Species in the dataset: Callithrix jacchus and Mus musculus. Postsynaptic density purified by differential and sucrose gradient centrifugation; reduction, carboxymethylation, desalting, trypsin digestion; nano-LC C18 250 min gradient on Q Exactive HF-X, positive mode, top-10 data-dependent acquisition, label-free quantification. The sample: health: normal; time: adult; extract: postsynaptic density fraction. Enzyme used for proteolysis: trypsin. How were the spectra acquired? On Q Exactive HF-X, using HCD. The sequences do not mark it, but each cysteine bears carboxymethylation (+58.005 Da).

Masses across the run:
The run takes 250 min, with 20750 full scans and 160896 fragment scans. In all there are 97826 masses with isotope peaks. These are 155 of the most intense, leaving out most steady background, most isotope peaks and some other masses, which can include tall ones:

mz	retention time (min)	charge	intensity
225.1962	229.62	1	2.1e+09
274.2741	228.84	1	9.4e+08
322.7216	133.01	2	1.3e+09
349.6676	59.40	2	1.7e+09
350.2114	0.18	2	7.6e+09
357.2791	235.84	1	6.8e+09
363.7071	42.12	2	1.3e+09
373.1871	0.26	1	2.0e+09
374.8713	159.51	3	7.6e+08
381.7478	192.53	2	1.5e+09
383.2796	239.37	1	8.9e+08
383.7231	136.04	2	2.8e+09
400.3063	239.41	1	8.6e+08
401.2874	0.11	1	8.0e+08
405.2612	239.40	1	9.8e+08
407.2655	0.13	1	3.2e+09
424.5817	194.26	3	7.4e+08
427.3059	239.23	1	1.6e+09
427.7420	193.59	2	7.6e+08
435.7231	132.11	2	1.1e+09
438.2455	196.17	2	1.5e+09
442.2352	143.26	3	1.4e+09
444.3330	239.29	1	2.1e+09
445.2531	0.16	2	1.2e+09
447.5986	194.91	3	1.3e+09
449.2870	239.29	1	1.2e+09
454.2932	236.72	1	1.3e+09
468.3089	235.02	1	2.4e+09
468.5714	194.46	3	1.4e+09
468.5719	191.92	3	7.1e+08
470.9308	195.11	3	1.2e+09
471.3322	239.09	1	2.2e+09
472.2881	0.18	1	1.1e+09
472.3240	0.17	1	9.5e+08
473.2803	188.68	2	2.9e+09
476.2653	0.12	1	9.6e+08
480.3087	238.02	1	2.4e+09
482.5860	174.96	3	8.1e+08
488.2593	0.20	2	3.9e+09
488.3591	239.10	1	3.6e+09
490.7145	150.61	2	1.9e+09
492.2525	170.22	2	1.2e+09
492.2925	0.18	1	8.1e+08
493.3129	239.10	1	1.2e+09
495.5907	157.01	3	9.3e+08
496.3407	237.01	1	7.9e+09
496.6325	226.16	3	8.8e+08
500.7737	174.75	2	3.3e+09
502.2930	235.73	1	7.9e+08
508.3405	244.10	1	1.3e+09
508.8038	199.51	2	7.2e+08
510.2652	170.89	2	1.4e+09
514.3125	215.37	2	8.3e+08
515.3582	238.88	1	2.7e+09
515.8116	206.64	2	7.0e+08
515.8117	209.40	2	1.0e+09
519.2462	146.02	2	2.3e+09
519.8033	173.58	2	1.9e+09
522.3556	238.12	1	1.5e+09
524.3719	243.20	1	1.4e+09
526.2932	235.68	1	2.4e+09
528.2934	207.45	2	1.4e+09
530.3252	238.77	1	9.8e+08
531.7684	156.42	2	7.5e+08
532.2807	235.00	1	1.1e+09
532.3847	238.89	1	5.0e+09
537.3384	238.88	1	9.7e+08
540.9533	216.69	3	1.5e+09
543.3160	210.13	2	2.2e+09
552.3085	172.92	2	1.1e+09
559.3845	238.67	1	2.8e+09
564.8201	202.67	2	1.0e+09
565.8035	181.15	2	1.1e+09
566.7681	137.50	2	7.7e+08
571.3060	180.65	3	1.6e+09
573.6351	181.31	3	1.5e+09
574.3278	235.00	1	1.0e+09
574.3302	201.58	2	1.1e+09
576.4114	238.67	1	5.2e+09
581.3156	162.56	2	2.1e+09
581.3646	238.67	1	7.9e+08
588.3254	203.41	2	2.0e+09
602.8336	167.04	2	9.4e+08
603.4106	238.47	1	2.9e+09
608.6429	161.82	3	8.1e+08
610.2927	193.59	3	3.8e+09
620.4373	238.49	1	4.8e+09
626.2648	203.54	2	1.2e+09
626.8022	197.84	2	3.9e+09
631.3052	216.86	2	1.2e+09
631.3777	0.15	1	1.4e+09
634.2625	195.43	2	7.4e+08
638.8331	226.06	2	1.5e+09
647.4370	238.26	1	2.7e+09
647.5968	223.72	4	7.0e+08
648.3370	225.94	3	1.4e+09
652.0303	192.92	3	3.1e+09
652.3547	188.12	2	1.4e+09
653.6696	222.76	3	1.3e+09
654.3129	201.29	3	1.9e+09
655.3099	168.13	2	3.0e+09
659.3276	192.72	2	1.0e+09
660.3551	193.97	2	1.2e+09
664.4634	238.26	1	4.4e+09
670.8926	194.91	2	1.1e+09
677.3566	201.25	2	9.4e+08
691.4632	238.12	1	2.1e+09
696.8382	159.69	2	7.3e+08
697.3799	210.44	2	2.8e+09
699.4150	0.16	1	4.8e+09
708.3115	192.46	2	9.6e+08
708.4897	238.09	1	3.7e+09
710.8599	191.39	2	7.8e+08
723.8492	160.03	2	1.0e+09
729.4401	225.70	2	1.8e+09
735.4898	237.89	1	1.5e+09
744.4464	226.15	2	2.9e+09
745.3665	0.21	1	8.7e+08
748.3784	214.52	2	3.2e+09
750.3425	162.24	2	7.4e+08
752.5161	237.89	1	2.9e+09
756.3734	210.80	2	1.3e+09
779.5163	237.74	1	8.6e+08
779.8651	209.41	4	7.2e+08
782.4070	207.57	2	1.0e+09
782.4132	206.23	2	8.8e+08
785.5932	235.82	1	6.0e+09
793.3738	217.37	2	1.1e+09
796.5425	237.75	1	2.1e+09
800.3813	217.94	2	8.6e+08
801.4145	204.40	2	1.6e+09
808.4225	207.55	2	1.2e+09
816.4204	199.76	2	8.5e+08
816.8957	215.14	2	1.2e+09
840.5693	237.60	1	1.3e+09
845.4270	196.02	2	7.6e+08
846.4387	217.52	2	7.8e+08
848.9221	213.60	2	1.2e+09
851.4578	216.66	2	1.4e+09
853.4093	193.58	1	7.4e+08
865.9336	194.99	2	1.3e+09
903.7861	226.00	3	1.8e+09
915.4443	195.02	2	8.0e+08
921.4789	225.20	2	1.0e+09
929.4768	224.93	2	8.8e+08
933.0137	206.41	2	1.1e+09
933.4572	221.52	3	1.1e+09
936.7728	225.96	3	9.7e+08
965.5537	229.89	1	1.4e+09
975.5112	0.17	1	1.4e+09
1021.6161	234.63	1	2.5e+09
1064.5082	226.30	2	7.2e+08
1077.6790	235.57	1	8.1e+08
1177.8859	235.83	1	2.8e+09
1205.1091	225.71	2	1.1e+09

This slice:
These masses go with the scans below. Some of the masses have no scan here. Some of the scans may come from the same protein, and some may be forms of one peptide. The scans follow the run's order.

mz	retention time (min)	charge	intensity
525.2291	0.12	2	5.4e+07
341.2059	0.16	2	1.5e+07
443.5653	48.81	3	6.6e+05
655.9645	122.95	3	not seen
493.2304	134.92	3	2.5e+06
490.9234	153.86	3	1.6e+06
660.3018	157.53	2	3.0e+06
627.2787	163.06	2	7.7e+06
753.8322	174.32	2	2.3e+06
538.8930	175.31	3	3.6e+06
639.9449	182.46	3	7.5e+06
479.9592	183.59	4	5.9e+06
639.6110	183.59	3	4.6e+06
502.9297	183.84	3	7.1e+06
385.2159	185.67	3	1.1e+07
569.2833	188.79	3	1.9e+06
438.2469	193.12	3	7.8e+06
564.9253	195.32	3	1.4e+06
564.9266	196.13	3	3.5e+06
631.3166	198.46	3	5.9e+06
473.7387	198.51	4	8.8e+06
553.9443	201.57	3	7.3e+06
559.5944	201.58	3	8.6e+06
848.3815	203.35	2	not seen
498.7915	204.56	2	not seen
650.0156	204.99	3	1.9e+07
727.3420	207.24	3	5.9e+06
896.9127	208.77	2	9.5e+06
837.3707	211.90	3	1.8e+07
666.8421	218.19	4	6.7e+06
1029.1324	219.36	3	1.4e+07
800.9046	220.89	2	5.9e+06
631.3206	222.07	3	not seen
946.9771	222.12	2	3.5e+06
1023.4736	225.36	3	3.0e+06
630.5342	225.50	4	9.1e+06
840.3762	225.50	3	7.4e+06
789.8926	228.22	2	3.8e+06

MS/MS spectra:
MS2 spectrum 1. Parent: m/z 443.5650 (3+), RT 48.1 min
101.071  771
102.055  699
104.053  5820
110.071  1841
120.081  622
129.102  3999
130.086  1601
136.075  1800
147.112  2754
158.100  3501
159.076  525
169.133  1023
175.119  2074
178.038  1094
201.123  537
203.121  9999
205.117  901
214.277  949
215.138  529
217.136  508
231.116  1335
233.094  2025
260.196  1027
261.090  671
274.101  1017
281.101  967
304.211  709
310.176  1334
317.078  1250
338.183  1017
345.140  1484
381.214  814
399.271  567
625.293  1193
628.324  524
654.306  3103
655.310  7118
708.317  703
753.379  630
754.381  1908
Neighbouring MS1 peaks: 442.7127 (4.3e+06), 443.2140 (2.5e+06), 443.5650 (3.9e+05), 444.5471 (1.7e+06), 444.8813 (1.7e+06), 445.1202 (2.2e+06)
Call: TQSPNPKTHYR
How sure: 20%
Competing matches: M(+15.99)ERGASRYTIK via the M+1 peak, probability 15%
Another sequence also explains some of the peaks.
From: Zinc finger protein 658 (Zfp658, A0A087WS64, Mus musculus), if the peptide is right
Interpreted peaks for the leading candidate: 101.071 [Q immonium], 110.071 [H immonium], 136.075 [Y immonium], 175.119 [y1], 338.183 [y2], 625.293 [b6], 753.379 [b7]

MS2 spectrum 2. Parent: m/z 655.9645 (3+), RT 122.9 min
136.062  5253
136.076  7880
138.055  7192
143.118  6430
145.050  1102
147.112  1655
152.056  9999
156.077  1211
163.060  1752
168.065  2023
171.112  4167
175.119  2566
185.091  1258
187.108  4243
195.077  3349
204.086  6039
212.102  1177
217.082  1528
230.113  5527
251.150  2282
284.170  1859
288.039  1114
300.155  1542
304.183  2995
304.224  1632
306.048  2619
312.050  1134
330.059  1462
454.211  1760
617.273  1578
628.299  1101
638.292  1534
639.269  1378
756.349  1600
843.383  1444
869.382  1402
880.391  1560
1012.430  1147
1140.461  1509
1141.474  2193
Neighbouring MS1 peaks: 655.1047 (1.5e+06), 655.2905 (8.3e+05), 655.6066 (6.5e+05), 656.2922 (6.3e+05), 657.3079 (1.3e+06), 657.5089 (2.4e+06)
Call: TQPPMQYYNSQGDATHK
How sure: 90%
From: Plakophilin-4 isoform a (PKP4, F7GD17)
Interpreted peaks: 136.076 [Y immonium], 147.112 [y1], 212.102 [b2-H2O], 230.113 [b2], 284.170 [y2], 454.211 [int. QPPM], 617.273 [int. PPMQY], 628.299 [y6], 756.349 [y7], 843.383 [y8]

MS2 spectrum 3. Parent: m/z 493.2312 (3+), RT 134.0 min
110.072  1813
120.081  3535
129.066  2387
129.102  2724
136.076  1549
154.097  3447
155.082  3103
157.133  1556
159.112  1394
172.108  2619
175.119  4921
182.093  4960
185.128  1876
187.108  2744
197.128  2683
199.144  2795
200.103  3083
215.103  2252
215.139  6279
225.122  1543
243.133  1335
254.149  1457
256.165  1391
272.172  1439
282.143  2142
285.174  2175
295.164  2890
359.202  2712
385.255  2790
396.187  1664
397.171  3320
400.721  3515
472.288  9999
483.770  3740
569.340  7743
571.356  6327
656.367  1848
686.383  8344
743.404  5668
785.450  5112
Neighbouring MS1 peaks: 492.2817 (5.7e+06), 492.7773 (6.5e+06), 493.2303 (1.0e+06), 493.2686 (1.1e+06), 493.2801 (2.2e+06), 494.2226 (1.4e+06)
Call: SQDSYPGSPSLSPR
How sure: 75%
Competing matches: SQDSYPGSSPLSPR, probability 15%
The peaks leave doubt about the order of one residue pair.
From: Ran-binding protein 10 (Ranbp10, Q6VN19, Mus musculus), if the peptide is right
Interpreted peaks for the leading candidate: 136.076 [Y immonium], 175.119 [y1], 272.172 [y2], 359.202 [y3], 400.721 [y8(2+)], 472.288 [y4], 656.367 [y6], 743.404 [y7]

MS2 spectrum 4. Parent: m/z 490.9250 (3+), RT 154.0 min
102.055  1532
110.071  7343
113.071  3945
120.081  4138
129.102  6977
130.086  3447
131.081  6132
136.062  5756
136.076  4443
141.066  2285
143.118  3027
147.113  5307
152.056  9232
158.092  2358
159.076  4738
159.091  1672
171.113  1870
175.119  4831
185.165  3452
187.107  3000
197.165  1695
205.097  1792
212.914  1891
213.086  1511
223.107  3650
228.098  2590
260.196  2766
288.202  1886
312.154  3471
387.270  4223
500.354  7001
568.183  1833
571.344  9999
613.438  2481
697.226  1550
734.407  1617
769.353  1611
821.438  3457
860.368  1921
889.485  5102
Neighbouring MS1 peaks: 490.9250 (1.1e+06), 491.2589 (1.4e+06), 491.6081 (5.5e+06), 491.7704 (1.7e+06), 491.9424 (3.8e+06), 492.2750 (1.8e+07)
Call: ASDAVHPNNYLIR via the M+1 peak
How sure: 65%
From: Plakophilin-4 isoform a (PKP4, F7GD17), if the peptide is right
Interpreted peaks: 110.071 [H immonium], 131.081 [a2], 136.076 [Y immonium], 141.066 [b2-H2O], 158.092 [y1-NH3], 159.076 [b2], 175.119 [y1], 288.202 [y2], 889.485 [y7]

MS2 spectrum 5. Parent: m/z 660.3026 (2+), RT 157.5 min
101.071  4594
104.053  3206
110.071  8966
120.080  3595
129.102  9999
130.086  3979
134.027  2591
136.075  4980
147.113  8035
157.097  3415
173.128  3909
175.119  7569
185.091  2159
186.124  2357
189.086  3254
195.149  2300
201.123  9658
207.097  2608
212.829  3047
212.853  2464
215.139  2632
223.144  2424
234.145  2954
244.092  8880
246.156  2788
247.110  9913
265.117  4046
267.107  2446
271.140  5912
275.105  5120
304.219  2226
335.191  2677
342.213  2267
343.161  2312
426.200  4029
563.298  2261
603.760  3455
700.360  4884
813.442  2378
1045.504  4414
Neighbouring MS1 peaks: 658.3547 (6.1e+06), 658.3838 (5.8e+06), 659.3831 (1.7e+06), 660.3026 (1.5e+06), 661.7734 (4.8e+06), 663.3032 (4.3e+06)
Call: ICCALHEVTSK
How sure: 99%
From: Plakophilin-4 isoform a (PKP4, F7GD17)
Interpreted peaks: 110.071 [H immonium], 129.102 [y1-H2O], 130.086 [y1-NH3], 147.113 [y1], 234.145 [y2], 247.110 [a2], 275.105 [b2], 335.191 [y3], 563.298 [y5], 603.760 [y10(2+)], 700.360 [y6], 813.442 [y7], 1045.504 [y9]

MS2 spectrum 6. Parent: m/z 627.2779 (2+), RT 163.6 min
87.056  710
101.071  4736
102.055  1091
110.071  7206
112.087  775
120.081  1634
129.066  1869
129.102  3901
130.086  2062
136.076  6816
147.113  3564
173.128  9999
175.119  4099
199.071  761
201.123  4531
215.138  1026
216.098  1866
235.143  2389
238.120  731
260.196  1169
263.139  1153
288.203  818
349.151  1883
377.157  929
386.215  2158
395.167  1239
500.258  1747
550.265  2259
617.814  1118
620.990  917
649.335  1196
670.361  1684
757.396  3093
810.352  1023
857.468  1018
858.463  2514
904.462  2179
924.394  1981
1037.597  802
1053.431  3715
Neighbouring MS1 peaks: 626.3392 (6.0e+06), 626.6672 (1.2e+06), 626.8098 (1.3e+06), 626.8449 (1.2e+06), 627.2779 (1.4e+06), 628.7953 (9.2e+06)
Call: TVENCVCTLR
How sure: 99%
From: Plakophilin-4 isoform a (PKP4, F7GD17)
Interpreted peaks: 87.056 [N immonium], 102.055 [E immonium], 112.087 [R-NH3 immonium], 173.128 [a2], 175.119 [y1], 201.123 [b2], 288.203 [y2], 550.265 [y4], 649.335 [y5], 810.352 [y6], 924.394 [y7], 1053.431 [y8]

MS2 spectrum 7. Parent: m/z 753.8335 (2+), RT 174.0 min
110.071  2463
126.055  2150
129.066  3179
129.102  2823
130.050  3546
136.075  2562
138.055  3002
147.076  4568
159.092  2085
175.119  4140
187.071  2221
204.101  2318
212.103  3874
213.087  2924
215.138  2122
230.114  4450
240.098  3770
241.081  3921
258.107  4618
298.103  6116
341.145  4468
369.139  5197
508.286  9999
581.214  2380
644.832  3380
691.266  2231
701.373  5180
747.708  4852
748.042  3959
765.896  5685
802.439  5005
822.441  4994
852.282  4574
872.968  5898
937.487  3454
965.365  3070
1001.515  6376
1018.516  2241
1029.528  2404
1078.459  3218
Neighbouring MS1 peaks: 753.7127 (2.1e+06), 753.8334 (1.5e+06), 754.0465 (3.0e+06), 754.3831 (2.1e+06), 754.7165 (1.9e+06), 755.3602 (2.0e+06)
Call: SGANVLICGPN(+0.98)GCGK
How sure: 65%
From: ATP-binding cassette sub-family D member 3 (ABCD3, A0A8I4A2J4), if the peptide is right
Interpreted peaks: 129.102 [y1-H2O], 691.266 [y7], 852.282 [y8], 965.365 [y9], 1078.459 [y10]

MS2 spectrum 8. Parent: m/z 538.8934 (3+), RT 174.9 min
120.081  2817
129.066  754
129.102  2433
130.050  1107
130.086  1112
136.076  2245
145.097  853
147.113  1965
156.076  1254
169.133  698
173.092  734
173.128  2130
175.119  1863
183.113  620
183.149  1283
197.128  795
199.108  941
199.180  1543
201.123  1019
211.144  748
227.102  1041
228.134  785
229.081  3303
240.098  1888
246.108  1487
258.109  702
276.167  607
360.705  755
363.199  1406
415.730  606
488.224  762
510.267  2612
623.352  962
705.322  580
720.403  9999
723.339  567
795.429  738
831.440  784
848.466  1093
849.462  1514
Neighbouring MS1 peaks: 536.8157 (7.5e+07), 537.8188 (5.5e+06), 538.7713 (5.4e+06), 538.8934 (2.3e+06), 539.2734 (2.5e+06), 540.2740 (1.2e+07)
Call: CPVTVCGDVHGQFH
How sure: 55%
Competing matches: ATNEVGSDTCACTVK, probability 15%
Another sequence also explains some of the peaks.
From: Serine/threonine-protein phosphatase 2A catalytic subunit alpha isoform (Ppp2ca, P63330, Mus musculus) (or a close relative), if the peptide is right
Interpreted peaks for the leading candidate: 120.081 [F immonium], 156.076 [y1], 488.224 [y4]

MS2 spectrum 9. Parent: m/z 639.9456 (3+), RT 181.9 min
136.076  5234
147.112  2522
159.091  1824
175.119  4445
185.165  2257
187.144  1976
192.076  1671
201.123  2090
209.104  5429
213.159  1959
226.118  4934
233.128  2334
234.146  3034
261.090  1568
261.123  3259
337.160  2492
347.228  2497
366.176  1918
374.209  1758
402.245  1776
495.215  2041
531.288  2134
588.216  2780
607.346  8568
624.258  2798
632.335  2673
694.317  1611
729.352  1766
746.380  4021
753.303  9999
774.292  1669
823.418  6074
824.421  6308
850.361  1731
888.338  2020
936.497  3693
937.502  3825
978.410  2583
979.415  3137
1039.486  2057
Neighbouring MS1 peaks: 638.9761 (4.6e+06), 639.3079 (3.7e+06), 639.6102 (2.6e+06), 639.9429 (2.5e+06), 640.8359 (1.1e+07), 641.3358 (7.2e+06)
Call: AHQLVMEGYNWCHDR via the M+1 peak
How sure: 90%
From: Serine/threonine-protein phosphatase 2A catalytic subunit alpha isoform (Ppp2ca, P63330, Mus musculus) (or a close relative)
Interpreted peaks: 136.076 [Y immonium], 159.091 [W immonium], 175.119 [y1], 209.104 [b2], 337.160 [b3], 588.216 [y4], 774.292 [y5], 888.338 [y6]

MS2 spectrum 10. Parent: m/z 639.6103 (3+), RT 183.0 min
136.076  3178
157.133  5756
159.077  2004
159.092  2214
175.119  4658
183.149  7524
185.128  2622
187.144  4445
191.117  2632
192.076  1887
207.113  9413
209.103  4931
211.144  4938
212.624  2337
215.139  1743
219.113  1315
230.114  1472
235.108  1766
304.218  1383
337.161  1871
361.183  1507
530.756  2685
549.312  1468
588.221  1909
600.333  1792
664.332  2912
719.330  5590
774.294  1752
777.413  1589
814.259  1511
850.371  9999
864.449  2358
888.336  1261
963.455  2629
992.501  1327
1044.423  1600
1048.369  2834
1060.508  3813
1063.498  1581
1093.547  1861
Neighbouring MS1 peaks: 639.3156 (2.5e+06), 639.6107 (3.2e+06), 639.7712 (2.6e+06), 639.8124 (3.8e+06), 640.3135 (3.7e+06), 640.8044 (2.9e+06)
Call: AHQLVMEGYNWCHDR
How sure: 99%
From: Serine/threonine-protein phosphatase 2A catalytic subunit alpha isoform (Ppp2ca, P63330, Mus musculus) (or a close relative)
Interpreted peaks: 136.076 [Y immonium], 159.092 [W immonium], 175.119 [y1], 209.103 [b2], 337.161 [b3], 549.312 [b5], 588.221 [y4], 774.294 [y5], 888.336 [y6]
Probable co-eluting peptide: AITGASLADIM(+15.99)AK (2+), giving 185.128 [b2], 664.332 [y6], 777.413 [y7], 864.449 [y8], 992.501 [y10], 1093.547 [y11]

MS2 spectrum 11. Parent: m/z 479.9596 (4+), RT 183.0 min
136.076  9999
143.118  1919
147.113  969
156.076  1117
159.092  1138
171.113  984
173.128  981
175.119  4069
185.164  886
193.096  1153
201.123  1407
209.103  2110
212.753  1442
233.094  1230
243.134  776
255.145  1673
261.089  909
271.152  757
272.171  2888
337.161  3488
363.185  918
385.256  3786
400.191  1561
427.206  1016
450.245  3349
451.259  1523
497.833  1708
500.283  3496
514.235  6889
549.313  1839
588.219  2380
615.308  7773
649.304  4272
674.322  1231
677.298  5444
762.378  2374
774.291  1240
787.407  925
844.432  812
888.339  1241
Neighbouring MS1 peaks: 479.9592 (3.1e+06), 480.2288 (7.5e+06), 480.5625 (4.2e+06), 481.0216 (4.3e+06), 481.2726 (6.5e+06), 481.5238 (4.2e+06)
Same neutral mass as scan 10, at another charge and at about the same time. The peaks in common include that scan's b2, b3, b5, y1, y4, y5 and y6.
Call: AHQLVMEGYNWCHDR
How sure: 99%
From: Serine/threonine-protein phosphatase 2A catalytic subunit alpha isoform (Ppp2ca, P63330, Mus musculus) (or a close relative)
Interpreted peaks: 136.076 [Y immonium], 159.092 [W immonium], 175.119 [y1], 209.103 [b2], 337.161 [b3], 427.206 [y3], 450.245 [b4], 549.313 [b5], 588.219 [y4], 774.291 [y5], 888.339 [y6]
Probable co-eluting peptide: RNENYFDDIPR (3+), giving 271.152 [b2], 272.171 [y2], 385.256 [y3], 400.191 [b3], 500.283 [y4], 514.235 [b4], 615.308 [y5], 677.298 [b5], 762.378 [y6]

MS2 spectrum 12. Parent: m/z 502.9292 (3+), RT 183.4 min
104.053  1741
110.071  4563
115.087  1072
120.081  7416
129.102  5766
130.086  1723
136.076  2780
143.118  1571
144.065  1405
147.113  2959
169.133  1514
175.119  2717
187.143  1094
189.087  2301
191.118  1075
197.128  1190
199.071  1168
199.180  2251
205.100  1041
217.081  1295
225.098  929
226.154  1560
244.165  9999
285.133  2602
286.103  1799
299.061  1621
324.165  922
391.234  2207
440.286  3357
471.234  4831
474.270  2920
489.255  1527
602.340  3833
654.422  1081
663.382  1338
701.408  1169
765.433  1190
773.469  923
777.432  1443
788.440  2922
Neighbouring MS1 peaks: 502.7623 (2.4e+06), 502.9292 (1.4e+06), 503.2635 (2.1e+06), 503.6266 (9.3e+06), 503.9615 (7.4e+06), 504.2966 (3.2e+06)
Call: HSVFPFESGKPFK
How sure: 95%
From: Galectin (LGALS3, F6QBX3)
Interpreted peaks: 110.071 [H immonium], 120.081 [F immonium], 129.102 [y1-H2O], 130.086 [y1-NH3], 147.113 [y1], 225.098 [b2], 324.165 [b3], 391.234 [y3], 471.234 [b4], 663.382 [y6]
Probable co-eluting peptide: DTSVLQWR (2+), giving 175.119 [y1], 217.081 [b2], 489.255 [y3], 602.340 [y4], 701.408 [y5], 788.440 [y6]

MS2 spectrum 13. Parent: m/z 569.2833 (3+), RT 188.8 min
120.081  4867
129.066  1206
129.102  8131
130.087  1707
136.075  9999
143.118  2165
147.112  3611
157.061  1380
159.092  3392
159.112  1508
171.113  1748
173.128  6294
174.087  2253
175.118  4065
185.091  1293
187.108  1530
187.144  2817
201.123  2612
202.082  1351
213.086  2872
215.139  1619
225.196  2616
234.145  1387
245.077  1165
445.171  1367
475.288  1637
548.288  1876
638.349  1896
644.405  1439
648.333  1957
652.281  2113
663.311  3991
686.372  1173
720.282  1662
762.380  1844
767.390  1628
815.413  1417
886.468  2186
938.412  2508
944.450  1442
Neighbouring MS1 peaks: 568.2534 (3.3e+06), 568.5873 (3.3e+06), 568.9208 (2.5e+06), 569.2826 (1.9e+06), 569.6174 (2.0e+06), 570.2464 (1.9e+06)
Call: KYNIEYQEYLQSK
How sure: 90%
From: AMSH-like protease (STAMBPL1, U3CS64)
Interpreted peaks: 129.102 [y1-H2O], 130.087 [y1-NH3], 136.075 [Y immonium], 147.112 [y1], 234.145 [y2], 475.288 [y4], 638.349 [y5], 648.333 [b5], 767.390 [y6]

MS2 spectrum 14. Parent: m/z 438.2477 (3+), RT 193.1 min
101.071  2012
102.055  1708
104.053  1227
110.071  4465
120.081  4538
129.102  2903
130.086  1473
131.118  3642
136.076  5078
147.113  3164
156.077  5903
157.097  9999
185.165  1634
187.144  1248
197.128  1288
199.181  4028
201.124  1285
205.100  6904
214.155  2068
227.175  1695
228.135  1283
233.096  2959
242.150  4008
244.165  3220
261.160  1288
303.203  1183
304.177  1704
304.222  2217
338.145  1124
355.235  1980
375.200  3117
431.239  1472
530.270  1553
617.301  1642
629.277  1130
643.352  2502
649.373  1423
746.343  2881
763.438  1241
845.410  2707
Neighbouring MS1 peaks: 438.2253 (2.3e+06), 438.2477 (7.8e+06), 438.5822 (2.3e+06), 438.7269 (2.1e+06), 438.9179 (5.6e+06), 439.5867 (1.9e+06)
Call: IQILVEADHFK
How sure: 99%
From: Galectin (LGALS3, F6QBX3)
Interpreted peaks: 101.071 [Q immonium], 102.055 [E immonium], 110.071 [H immonium], 120.081 [F immonium], 129.102 [y1-H2O], 130.086 [y1-NH3], 147.113 [y1], 214.155 [a2], 242.150 [b2], 355.235 [b3], 431.239 [y3], 617.301 [y5], 746.343 [y6], 845.410 [y7]

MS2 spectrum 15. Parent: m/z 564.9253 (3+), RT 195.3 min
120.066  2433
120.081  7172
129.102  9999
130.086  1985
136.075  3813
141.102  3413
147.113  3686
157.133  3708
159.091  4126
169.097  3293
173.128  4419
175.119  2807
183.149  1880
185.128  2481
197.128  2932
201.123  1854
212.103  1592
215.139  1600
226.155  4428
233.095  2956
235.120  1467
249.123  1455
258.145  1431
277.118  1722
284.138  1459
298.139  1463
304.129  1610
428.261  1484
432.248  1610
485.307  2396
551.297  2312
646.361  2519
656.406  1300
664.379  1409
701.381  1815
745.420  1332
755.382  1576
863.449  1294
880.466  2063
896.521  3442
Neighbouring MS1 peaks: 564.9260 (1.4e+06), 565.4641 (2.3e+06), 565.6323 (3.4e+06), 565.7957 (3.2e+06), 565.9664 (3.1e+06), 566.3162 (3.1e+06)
Call: MSSPCHIEM(+15.99)ILTEK
How sure: 30%
Competing matches: M(+15.99)SSPCHIEMILTEK, probability 30%; RDEEEEEEKLEEK via the M+1 peak, probability 10%
From: Large ribosomal subunit protein uL22 (Rpl17, Q9CPR4, Mus musculus), if the peptide is right
Interpreted peaks for the leading candidate: 129.102 [y1-H2O], 130.086 [y1-NH3], 147.113 [y1], 258.145 [y2-H2O]

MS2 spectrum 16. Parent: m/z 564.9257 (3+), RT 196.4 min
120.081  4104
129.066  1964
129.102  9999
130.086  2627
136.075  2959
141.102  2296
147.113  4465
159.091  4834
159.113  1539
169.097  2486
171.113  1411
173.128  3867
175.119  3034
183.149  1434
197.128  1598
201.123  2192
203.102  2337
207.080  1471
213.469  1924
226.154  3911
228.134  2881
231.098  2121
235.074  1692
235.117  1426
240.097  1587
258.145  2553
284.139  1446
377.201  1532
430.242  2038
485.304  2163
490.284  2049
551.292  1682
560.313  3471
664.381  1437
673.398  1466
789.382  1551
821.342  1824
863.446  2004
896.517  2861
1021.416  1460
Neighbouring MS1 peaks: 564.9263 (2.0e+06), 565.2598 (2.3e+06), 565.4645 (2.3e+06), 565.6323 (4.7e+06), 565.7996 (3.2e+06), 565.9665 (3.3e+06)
Call: M(+15.99)SSPCHIEMILTEK
How sure: 85%
From: Large ribosomal subunit protein uL22 (Rpl17, Q9CPR4, Mus musculus)
Interpreted peaks: 129.102 [y1-H2O], 130.086 [y1-NH3], 147.113 [y1], 207.080 [a2], 235.074 [b2], 258.145 [y2-H2O], 377.201 [y3], 490.284 [y4], 863.446 [y7]

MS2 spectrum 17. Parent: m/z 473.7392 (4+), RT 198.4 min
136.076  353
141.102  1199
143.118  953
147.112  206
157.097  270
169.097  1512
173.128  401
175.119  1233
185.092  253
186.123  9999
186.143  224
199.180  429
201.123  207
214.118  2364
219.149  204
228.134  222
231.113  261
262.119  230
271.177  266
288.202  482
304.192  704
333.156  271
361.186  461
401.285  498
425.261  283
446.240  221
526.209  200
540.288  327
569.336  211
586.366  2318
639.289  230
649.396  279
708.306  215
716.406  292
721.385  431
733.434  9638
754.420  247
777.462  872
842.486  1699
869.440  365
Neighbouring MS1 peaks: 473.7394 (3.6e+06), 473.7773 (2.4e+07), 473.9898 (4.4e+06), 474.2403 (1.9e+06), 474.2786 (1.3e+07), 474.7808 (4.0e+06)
Call: CLHGGLSPSIDTLDHIR
How sure: 90%
From: Serine/threonine-protein phosphatase 2A catalytic subunit alpha isoform (Ppp2ca, P63330, Mus musculus) (or a close relative)
Interpreted peaks: 175.119 [y1], 271.177 [y2-NH3], 288.202 [y2], 425.261 [y3], 526.209 [b5], 540.288 [y4], 639.289 [b6], 708.306 [b7-H2O], 754.420 [y6], 869.440 [y7]

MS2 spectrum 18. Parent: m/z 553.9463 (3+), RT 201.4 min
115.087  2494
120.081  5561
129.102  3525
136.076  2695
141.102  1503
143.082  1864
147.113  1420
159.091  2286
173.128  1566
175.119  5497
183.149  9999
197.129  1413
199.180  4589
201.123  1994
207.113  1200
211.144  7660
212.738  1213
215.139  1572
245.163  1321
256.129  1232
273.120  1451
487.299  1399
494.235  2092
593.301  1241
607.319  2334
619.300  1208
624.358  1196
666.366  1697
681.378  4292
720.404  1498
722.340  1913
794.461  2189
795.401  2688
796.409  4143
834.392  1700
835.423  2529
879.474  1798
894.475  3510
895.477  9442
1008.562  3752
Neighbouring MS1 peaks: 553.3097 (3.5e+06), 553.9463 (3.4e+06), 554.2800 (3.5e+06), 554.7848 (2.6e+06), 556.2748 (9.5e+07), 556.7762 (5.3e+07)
Call: AAQYACSLLGHALQR
How sure: 90%
From: Peroxisomal membrane protein 11B (Pex11b, Q9Z210, Mus musculus)
Interpreted peaks: 115.087 [a2], 136.076 [Y immonium], 143.082 [b2], 175.119 [y1], 487.299 [y4], 624.358 [y5], 681.378 [y6], 794.461 [y7]

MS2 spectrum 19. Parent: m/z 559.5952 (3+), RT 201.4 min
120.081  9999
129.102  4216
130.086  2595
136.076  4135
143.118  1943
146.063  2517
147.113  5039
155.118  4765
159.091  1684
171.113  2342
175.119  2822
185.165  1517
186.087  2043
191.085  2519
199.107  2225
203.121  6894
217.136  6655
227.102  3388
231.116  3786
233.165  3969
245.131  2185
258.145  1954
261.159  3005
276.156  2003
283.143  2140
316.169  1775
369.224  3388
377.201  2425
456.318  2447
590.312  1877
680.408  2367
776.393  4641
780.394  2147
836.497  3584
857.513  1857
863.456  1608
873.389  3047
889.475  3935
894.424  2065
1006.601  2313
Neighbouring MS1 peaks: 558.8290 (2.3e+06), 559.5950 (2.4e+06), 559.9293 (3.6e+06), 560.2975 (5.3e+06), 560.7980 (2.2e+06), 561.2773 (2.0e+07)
Call: MSSPCHIEMILTEK
How sure: 50%
Competing matches: YEYM(+15.99)EDQVILTEK, probability 40%
Another sequence also explains some of the peaks.
From: Large ribosomal subunit protein uL22 (Rpl17, Q9CPR4, Mus musculus), if the peptide is right
Interpreted peaks for the leading candidate: 129.102 [y1-H2O], 130.086 [y1-NH3], 147.113 [y1], 191.085 [a2], 258.145 [y2-H2O], 276.156 [y2], 377.201 [y3], 863.456 [y7]

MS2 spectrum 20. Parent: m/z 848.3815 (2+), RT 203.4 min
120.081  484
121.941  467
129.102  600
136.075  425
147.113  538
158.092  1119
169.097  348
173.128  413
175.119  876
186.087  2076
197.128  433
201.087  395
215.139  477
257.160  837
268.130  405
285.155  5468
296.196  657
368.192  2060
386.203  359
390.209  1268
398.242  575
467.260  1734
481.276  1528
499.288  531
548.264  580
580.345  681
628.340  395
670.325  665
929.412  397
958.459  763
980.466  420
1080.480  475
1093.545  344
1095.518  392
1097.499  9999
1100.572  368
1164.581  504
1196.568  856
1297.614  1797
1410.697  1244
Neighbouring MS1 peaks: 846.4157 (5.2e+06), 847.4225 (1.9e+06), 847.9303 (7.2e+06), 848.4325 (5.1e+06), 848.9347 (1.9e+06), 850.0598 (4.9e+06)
Call: CGNQAAIM(+15.99)ELDDTLK
How sure: 90%
From: Serine/threonine-protein phosphatase 2A catalytic subunit alpha isoform (Ppp2ca, P63330, Mus musculus) (or a close relative)
Interpreted peaks: 129.102 [y1-H2O], 147.113 [y1], 980.466 [y8], 1093.545 [y9], 1164.581 [y10]
Probable co-eluting peptide: NAVITVPAYFNDSQR (2+), giving 175.119 [y1], 186.087 [b2], 285.155 [b3], 390.209 [y3], 398.242 [b4], 499.288 [b5], 929.412 [y7], 1097.499 [y9], 1196.568 [y10], 1297.614 [y11], 1410.697 [y12]

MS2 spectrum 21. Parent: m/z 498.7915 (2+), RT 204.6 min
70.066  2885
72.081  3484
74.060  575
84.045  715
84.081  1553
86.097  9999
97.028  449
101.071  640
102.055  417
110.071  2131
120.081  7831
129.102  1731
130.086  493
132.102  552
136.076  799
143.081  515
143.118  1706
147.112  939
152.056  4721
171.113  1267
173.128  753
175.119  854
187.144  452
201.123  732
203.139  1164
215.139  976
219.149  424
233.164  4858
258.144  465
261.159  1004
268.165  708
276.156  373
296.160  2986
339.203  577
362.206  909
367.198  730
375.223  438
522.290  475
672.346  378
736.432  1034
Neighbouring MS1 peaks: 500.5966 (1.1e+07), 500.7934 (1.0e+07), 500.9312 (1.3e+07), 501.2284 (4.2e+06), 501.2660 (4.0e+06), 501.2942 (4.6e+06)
Call: FITLFVEK
How sure: 99%
From: AMSH-like protease (STAMBPL1, U3CS64)
Interpreted peaks: 72.081 [V immonium], 74.060 [T immonium], 84.045 [E-H2O immonium], 84.081 [K-NH3 immonium], 86.097 [L/I immonium], 102.055 [E immonium], 120.081 [F immonium], 129.102 [y1-H2O], 130.086 [y1-NH3], 147.112 [y1], 187.144 [int. IT-CO], 215.139 [int. IT], 233.164 [a2], 258.144 [y2-H2O], 261.159 [b2], 276.156 [y2], 362.206 [b3], 375.223 [y3], 522.290 [y4]

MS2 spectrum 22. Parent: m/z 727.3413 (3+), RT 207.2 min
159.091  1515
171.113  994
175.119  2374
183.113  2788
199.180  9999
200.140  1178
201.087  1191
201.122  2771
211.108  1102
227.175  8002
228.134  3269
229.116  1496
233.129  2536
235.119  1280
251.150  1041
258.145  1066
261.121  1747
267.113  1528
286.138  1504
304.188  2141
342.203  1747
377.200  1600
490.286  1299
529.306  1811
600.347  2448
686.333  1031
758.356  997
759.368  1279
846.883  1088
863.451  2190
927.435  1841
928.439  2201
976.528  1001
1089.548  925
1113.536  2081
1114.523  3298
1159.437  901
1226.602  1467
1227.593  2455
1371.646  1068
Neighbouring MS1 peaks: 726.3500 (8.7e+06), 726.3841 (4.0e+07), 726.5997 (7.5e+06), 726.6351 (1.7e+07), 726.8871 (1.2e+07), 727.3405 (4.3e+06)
Against scan 16, this peptide measures about 487.25 Da heavier. Shared peaks include scan 16's y3, y4 and y7.
Call: INPYM(+15.99)SSPCHIEMILTEK
How sure: 90%
From: Large ribosomal subunit protein uL22 (Rpl17, Q9CPR4, Mus musculus)
Interpreted peaks: 200.140 [a2], 211.108 [b2-NH3], 228.134 [b2], 258.145 [y2-H2O], 377.200 [y3], 490.286 [y4], 686.333 [y11(2+)], 846.883 [y14(2+)], 863.451 [y7], 976.528 [y8], 1371.646 [y11]

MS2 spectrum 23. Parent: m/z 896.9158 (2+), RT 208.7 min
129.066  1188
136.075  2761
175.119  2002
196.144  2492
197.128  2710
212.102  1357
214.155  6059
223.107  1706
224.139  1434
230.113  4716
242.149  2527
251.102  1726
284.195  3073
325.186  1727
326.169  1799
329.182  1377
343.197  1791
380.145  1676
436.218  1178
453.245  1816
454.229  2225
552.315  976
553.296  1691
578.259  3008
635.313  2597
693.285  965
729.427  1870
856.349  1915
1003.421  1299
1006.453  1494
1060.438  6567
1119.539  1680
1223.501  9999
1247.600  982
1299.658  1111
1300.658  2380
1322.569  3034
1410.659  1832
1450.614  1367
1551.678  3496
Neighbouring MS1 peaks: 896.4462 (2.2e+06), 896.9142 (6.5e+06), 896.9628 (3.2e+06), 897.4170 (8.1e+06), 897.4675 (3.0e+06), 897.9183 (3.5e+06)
Call: QITQVYGFYDECLR
How sure: 99%
From: Serine/threonine-protein phosphatase 2A catalytic subunit alpha isoform (Ppp2ca, P63330, Mus musculus) (or a close relative)
Interpreted peaks: 136.075 [Y immonium], 175.119 [y1], 212.102 [int. TQ-H2O], 214.155 [a2], 224.139 [b2-H2O], 230.113 [int. TQ], 242.149 [b2], 325.186 [b3-H2O], 326.169 [b3-NH3], 329.182 [int. TQV], 343.197 [b3], 453.245 [b4-H2O], 454.229 [b4-NH3], 552.315 [b5-H2O], 553.296 [b5-NH3], 578.259 [y4], 693.285 [y5], 856.349 [y6], 1003.421 [y7], 1060.438 [y8], 1223.501 [y9], 1322.569 [y10], 1551.678 [y12]

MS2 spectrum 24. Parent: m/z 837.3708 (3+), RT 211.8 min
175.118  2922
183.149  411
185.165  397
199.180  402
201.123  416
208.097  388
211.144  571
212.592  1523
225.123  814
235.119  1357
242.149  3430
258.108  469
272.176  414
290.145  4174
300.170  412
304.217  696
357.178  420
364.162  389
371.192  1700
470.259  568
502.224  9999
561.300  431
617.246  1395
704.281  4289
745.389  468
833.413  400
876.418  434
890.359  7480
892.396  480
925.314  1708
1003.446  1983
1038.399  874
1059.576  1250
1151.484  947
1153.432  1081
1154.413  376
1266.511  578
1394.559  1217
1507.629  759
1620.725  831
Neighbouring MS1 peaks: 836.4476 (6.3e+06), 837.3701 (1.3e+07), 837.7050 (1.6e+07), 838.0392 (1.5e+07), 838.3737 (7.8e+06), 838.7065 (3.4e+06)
Call: LQEVPHEGPMCDLLWSDPDDR
How sure: 99%
From: Serine/threonine-protein phosphatase 2A catalytic subunit alpha isoform (Ppp2ca, P63330, Mus musculus) (or a close relative)
Interpreted peaks: 175.118 [y1], 225.123 [b2-NH3], 235.119 [int. PH], 242.149 [b2], 258.108 [int. QE], 272.176 [int. LW-CO], 290.145 [y2], 300.170 [int. LW], 357.178 [int. QEV], 364.162 [int. PHE], 371.192 [b3], 470.259 [b4], 502.224 [y4], 617.246 [y5], 704.281 [y6], 833.413 [b7], 890.359 [y7], 1003.446 [y8], 1394.559 [b12], 1620.725 [b14]

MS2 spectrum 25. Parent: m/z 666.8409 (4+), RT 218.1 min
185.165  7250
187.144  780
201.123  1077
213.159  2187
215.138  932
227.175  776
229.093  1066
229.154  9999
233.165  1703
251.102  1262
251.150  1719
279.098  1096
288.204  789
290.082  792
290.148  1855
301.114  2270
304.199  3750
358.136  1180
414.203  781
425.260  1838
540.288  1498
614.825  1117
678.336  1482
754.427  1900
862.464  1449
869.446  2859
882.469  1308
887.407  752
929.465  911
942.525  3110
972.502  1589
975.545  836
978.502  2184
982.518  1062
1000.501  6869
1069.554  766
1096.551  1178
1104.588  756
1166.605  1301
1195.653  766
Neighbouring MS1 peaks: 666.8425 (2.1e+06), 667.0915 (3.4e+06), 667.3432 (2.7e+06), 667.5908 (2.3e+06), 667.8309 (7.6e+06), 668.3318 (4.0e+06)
Relative to scan 17, this peptide measures about 772.41 Da heavier. Shared peaks include that scan's y2, y3, y4, y6 and y7.
Call: LVDGQIFCLHGGLSPSIDTLDHIR
How sure: 90%
From: Serine/threonine-protein phosphatase 2A catalytic subunit alpha isoform (Ppp2ca, P63330, Mus musculus) (or a close relative)
Interpreted peaks: 185.165 [a2], 213.159 [b2], 288.204 [y2], 301.114 [int. DGQ], 425.260 [y3], 540.288 [y4], 754.427 [y6], 869.446 [y7], 982.518 [y8], 1069.554 [y9], 1166.605 [y10]

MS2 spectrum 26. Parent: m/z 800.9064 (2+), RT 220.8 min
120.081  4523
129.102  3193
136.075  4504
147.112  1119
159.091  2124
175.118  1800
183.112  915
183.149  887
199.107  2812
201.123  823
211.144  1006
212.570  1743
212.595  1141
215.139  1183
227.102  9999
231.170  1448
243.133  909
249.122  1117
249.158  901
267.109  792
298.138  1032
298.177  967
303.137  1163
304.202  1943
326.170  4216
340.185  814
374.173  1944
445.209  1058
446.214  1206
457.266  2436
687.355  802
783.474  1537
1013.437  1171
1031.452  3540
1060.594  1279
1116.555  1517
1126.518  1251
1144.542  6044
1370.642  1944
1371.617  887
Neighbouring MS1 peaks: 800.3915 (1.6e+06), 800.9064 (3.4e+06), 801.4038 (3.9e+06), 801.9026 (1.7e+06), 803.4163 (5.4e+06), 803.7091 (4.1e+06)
Call: EFAWRDPELPEVI
How sure: 60%
From: Plakophilin-4 isoform a (PKP4, F7GD17), if the peptide is right
Interpreted peaks: 120.081 [F immonium], 159.091 [W immonium], 231.170 [y2], 249.122 [a2], 326.170 [int. PEV], 340.185 [int. PEL], 457.266 [y4], 1013.437 [b8-H2O], 1031.452 [b8], 1116.555 [a9], 1144.542 [b9], 1370.642 [b11]

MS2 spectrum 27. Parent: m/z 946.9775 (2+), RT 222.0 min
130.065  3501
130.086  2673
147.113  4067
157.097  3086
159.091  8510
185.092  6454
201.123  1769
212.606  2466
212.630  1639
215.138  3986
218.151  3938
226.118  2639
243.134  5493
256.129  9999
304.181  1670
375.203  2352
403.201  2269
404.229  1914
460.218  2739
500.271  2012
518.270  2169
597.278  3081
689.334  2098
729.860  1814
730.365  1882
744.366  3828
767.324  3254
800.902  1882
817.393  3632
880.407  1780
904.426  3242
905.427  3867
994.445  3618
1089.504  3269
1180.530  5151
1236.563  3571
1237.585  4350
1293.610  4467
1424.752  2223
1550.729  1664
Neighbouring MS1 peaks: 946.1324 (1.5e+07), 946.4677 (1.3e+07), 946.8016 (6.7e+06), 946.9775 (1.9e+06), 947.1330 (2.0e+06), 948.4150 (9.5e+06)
Call: ELVTGVLWNLSSCDAVK via the M+1 peak
How sure: 98%
From: Plakophilin-4 isoform a (PKP4, F7GD17)
Interpreted peaks: 130.086 [y1-NH3], 147.113 [y1], 159.091 [W immonium], 215.138 [a2], 243.134 [b2], 500.271 [b5], 767.324 [y7], 880.407 [y8], 994.445 [y9], 1180.530 [y10], 1293.610 [y11]

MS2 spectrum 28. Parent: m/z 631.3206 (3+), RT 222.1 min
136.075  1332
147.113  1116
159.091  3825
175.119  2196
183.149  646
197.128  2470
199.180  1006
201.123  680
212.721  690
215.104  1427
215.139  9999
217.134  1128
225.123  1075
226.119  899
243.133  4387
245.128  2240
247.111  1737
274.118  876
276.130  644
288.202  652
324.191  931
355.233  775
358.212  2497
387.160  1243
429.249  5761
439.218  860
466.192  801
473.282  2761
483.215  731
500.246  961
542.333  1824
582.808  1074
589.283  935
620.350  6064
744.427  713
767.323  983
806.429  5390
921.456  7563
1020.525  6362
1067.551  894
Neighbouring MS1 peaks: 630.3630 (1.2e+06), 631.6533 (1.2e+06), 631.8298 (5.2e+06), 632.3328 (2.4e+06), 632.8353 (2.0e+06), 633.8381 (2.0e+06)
Call: ELVTGVLWNLSSCDAVK
How sure: 60%
From: Plakophilin-4 isoform a (PKP4, F7GD17), if the peptide is right
Interpreted peaks: 147.113 [y1], 159.091 [W immonium], 215.139 [a2], 225.123 [b2-H2O], 243.133 [b2], 324.191 [b3-H2O], 767.323 [y7]
Probable co-eluting peptide: EIVDWFNALR (2+), giving 175.119 [y1], 288.202 [y2], 473.282 [y4], 620.350 [y5], 806.429 [y6], 921.456 [y7], 1020.525 [y8]

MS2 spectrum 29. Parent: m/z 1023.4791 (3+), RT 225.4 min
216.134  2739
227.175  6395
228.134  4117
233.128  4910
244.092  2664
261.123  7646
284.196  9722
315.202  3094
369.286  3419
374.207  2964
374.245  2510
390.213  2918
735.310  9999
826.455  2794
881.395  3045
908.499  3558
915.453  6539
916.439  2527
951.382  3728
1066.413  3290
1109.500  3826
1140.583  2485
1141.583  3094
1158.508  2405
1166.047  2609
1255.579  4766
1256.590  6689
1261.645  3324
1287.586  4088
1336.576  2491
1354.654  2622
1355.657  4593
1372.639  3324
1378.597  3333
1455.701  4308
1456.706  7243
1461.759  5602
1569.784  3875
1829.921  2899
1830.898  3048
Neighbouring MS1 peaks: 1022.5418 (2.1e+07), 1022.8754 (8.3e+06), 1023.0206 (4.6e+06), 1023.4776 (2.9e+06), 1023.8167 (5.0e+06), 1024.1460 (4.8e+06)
Call: LLGLNELDDLLGKES(+79.97)PSKDSEPSCWGK
How sure: 80%
From: Plakophilin-4 isoform a (PKP4, F7GD17), if the peptide is right
Interpreted peaks: 227.175 [b2], 284.196 [b3], 390.213 [y3], 735.310 [y6], 881.395 [y16-H3PO4(2+)], 951.382 [y8], 1066.413 [y9], 1109.500 [y20-H3PO4(2+)], 1166.047 [y21-H3PO4(2+)], 1287.586 [y23-H3PO4(2+)], 1336.576 [y23(2+)], 1372.639 [y25-H3PO4(2+)], 1378.597 [y12]

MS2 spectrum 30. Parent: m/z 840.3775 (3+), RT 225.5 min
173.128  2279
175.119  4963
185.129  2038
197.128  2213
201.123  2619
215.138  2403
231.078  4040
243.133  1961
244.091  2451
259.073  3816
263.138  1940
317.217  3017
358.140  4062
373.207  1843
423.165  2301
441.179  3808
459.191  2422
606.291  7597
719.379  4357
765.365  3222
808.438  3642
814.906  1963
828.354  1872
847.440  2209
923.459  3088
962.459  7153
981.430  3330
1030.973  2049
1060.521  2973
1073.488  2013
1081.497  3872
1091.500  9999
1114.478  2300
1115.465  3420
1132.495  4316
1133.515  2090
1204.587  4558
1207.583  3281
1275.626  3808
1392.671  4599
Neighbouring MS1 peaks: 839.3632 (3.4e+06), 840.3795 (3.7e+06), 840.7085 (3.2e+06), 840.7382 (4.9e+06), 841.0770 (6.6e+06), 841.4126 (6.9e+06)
Call: CPVTVCGDVHGQFHDLMELFR
How sure: 99%
From: Serine/threonine-protein phosphatase 2A catalytic subunit alpha isoform (Ppp2ca, P63330, Mus musculus) (or a close relative)
Interpreted peaks: 173.128 [int. VT-CO], 175.119 [y1], 197.128 [int. PV], 201.123 [int. VT], 215.138 [int. EL-CO], 231.078 [a2], 243.133 [int. EL], 259.073 [b2], 358.140 [b3], 441.179 [b4-H2O], 459.191 [b4], 765.365 [y12(2+)], 808.438 [y6], 814.906 [y13(2+)], 923.459 [y7], 981.430 [y16(2+)], 1030.973 [y17(2+)], 1060.521 [y8], 1081.497 [y18(2+)], 1207.583 [y9], 1392.671 [y11]
Probable co-eluting peptide: WNTDNTLGTEIAIEDQICQGLK (3+), giving 317.217 [y3], 606.291 [y5], 719.379 [y6], 962.459 [y8], 1091.500 [y9], 1132.495 [b10], 1204.587 [y10], 1275.626 [y11]

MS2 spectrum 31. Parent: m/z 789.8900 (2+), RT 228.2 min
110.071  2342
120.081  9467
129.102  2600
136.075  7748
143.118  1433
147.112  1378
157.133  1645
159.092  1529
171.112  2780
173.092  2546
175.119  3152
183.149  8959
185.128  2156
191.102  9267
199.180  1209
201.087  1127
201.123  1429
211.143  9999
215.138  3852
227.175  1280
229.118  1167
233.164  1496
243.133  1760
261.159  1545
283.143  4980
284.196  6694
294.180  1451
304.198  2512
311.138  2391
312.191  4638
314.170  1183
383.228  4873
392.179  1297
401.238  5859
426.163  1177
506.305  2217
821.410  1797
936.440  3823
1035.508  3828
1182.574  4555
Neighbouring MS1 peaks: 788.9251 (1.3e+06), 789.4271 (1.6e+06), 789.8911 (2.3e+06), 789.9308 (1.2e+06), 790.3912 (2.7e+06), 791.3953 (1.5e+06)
Call: YFTDLFDYLPLTA
How sure: 70%
From: Serine/threonine-protein phosphatase 2A catalytic subunit alpha isoform (Ppp2ca, P63330, Mus musculus) (or a close relative), if the peptide is right
Interpreted peaks: 120.081 [F immonium], 136.075 [Y immonium], 173.092 [y2-H2O], 191.102 [y2], 283.143 [a2], 294.180 [int. PLT-H2O], 311.138 [b2], 312.191 [int. PLT], 383.228 [y4-H2O], 392.179 [int. DYL], 401.238 [y4], 426.163 [int. FDY]

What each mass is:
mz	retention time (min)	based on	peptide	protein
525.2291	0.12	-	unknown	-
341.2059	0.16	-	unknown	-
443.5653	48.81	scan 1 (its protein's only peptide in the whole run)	TQSPNPKTHYR (only a guess)	Zfp658, if the peptide is right (rests on one peptide)
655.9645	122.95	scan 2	TQPPMQYYNSQGDATHK	PKP4
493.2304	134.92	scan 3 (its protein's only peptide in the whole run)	SQDSYPGSPSLSPR (uncertain)	Ranbp10, if the peptide is right (rests on one peptide)
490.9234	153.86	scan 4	ASDAVHPNNYLIR via the M+1 peak (uncertain)	PKP4, if the peptide is right
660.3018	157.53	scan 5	ICCALHEVTSK	PKP4
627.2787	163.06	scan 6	TVENCVCTLR	PKP4
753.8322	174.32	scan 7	SGANVLICGPN(+0.98)GCGK (uncertain)	ABCD3, if the peptide is right
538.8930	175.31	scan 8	CPVTVCGDVHGQFH (uncertain)	Ppp2ca (or a close relative), if the peptide is right
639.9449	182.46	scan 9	AHQLVMEGYNWCHDR via the M+1 peak	Ppp2ca (or a close relative)
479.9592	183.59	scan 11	AHQLVMEGYNWCHDR	Ppp2ca (or a close relative)
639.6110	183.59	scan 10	AHQLVMEGYNWCHDR	Ppp2ca (or a close relative)
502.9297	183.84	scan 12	HSVFPFESGKPFK	LGALS3
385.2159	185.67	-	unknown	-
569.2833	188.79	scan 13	KYNIEYQEYLQSK	STAMBPL1
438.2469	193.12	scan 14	IQILVEADHFK	LGALS3
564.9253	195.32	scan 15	MSSPCHIEM(+15.99)ILTEK (only a guess)	Rpl17, if the peptide is right
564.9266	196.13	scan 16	M(+15.99)SSPCHIEMILTEK	Rpl17
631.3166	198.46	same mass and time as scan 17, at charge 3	CLHGGLSPSIDTLDHIR	Ppp2ca (or a close relative)
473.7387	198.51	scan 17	CLHGGLSPSIDTLDHIR	Ppp2ca (or a close relative)
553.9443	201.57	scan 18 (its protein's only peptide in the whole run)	AAQYACSLLGHALQR	Pex11b (rests on one peptide)
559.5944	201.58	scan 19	MSSPCHIEMILTEK (only a guess)	Rpl17, if the peptide is right
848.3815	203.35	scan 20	CGNQAAIM(+15.99)ELDDTLK	Ppp2ca (or a close relative)
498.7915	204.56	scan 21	FITLFVEK	STAMBPL1
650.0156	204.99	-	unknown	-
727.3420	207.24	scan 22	INPYM(+15.99)SSPCHIEMILTEK	Rpl17
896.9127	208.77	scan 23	QITQVYGFYDECLR	Ppp2ca (or a close relative)
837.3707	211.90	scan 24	LQEVPHEGPMCDLLWSDPDDR	Ppp2ca (or a close relative)
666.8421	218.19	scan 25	LVDGQIFCLHGGLSPSIDTLDHIR	Ppp2ca (or a close relative)
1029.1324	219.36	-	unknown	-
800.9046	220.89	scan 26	EFAWRDPELPEVI (uncertain)	PKP4, if the peptide is right
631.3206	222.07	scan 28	ELVTGVLWNLSSCDAVK (uncertain)	PKP4, if the peptide is right
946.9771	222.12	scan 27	ELVTGVLWNLSSCDAVK via the M+1 peak	PKP4
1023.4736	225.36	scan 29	LLGLNELDDLLGKES(+79.97)PSKDSEPSCWGK (uncertain)	PKP4, if the peptide is right
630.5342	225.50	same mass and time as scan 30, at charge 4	CPVTVCGDVHGQFHDLMELFR	Ppp2ca (or a close relative)
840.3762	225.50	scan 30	CPVTVCGDVHGQFHDLMELFR	Ppp2ca (or a close relative)
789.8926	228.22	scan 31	YFTDLFDYLPLTA (uncertain)	Ppp2ca (or a close relative), if the peptide is right

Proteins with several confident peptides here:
- Scans 2, 5, 6 and 27: 4 peptides of Plakophilin-4 isoform a (PKP4, F7GD17). These scans cover residues 633-649, 738-747, 938-948 and 1065-1081 of its 1192 residues. Scans 4, 26, 28 and 29 may belong here too.
- Scans 9, 10, 11, 17, 20, 23, 24, 25 and 30: 7 peptides of Serine/threonine-protein phosphatase 2A catalytic subunit alpha isoform (Ppp2ca, P63330, Mus musculus). These scans cover residues 50-70, 122-135, 158-181, 186-206, 240-254 and 269-283 of its 309 residues. Each could also come from a close relative. Scans 8 and 31 may belong here too.
- Scans 12 and 14: 2 peptides of Galectin (LGALS3, F6QBX3). These scans cover residues 203-226 of its 266 residues.
- Scans 13 and 21: 2 peptides of AMSH-like protease (STAMBPL1, U3CS64). These scans cover residues 81-88 and 128-140 of its 436 residues.
- Scans 16 and 22: 2 peptides of Large ribosomal subunit protein uL22 (Rpl17, Q9CPR4, Mus musculus). These scans cover residues 136-153 of its 184 residues. Scans 15 and 19 may belong here too.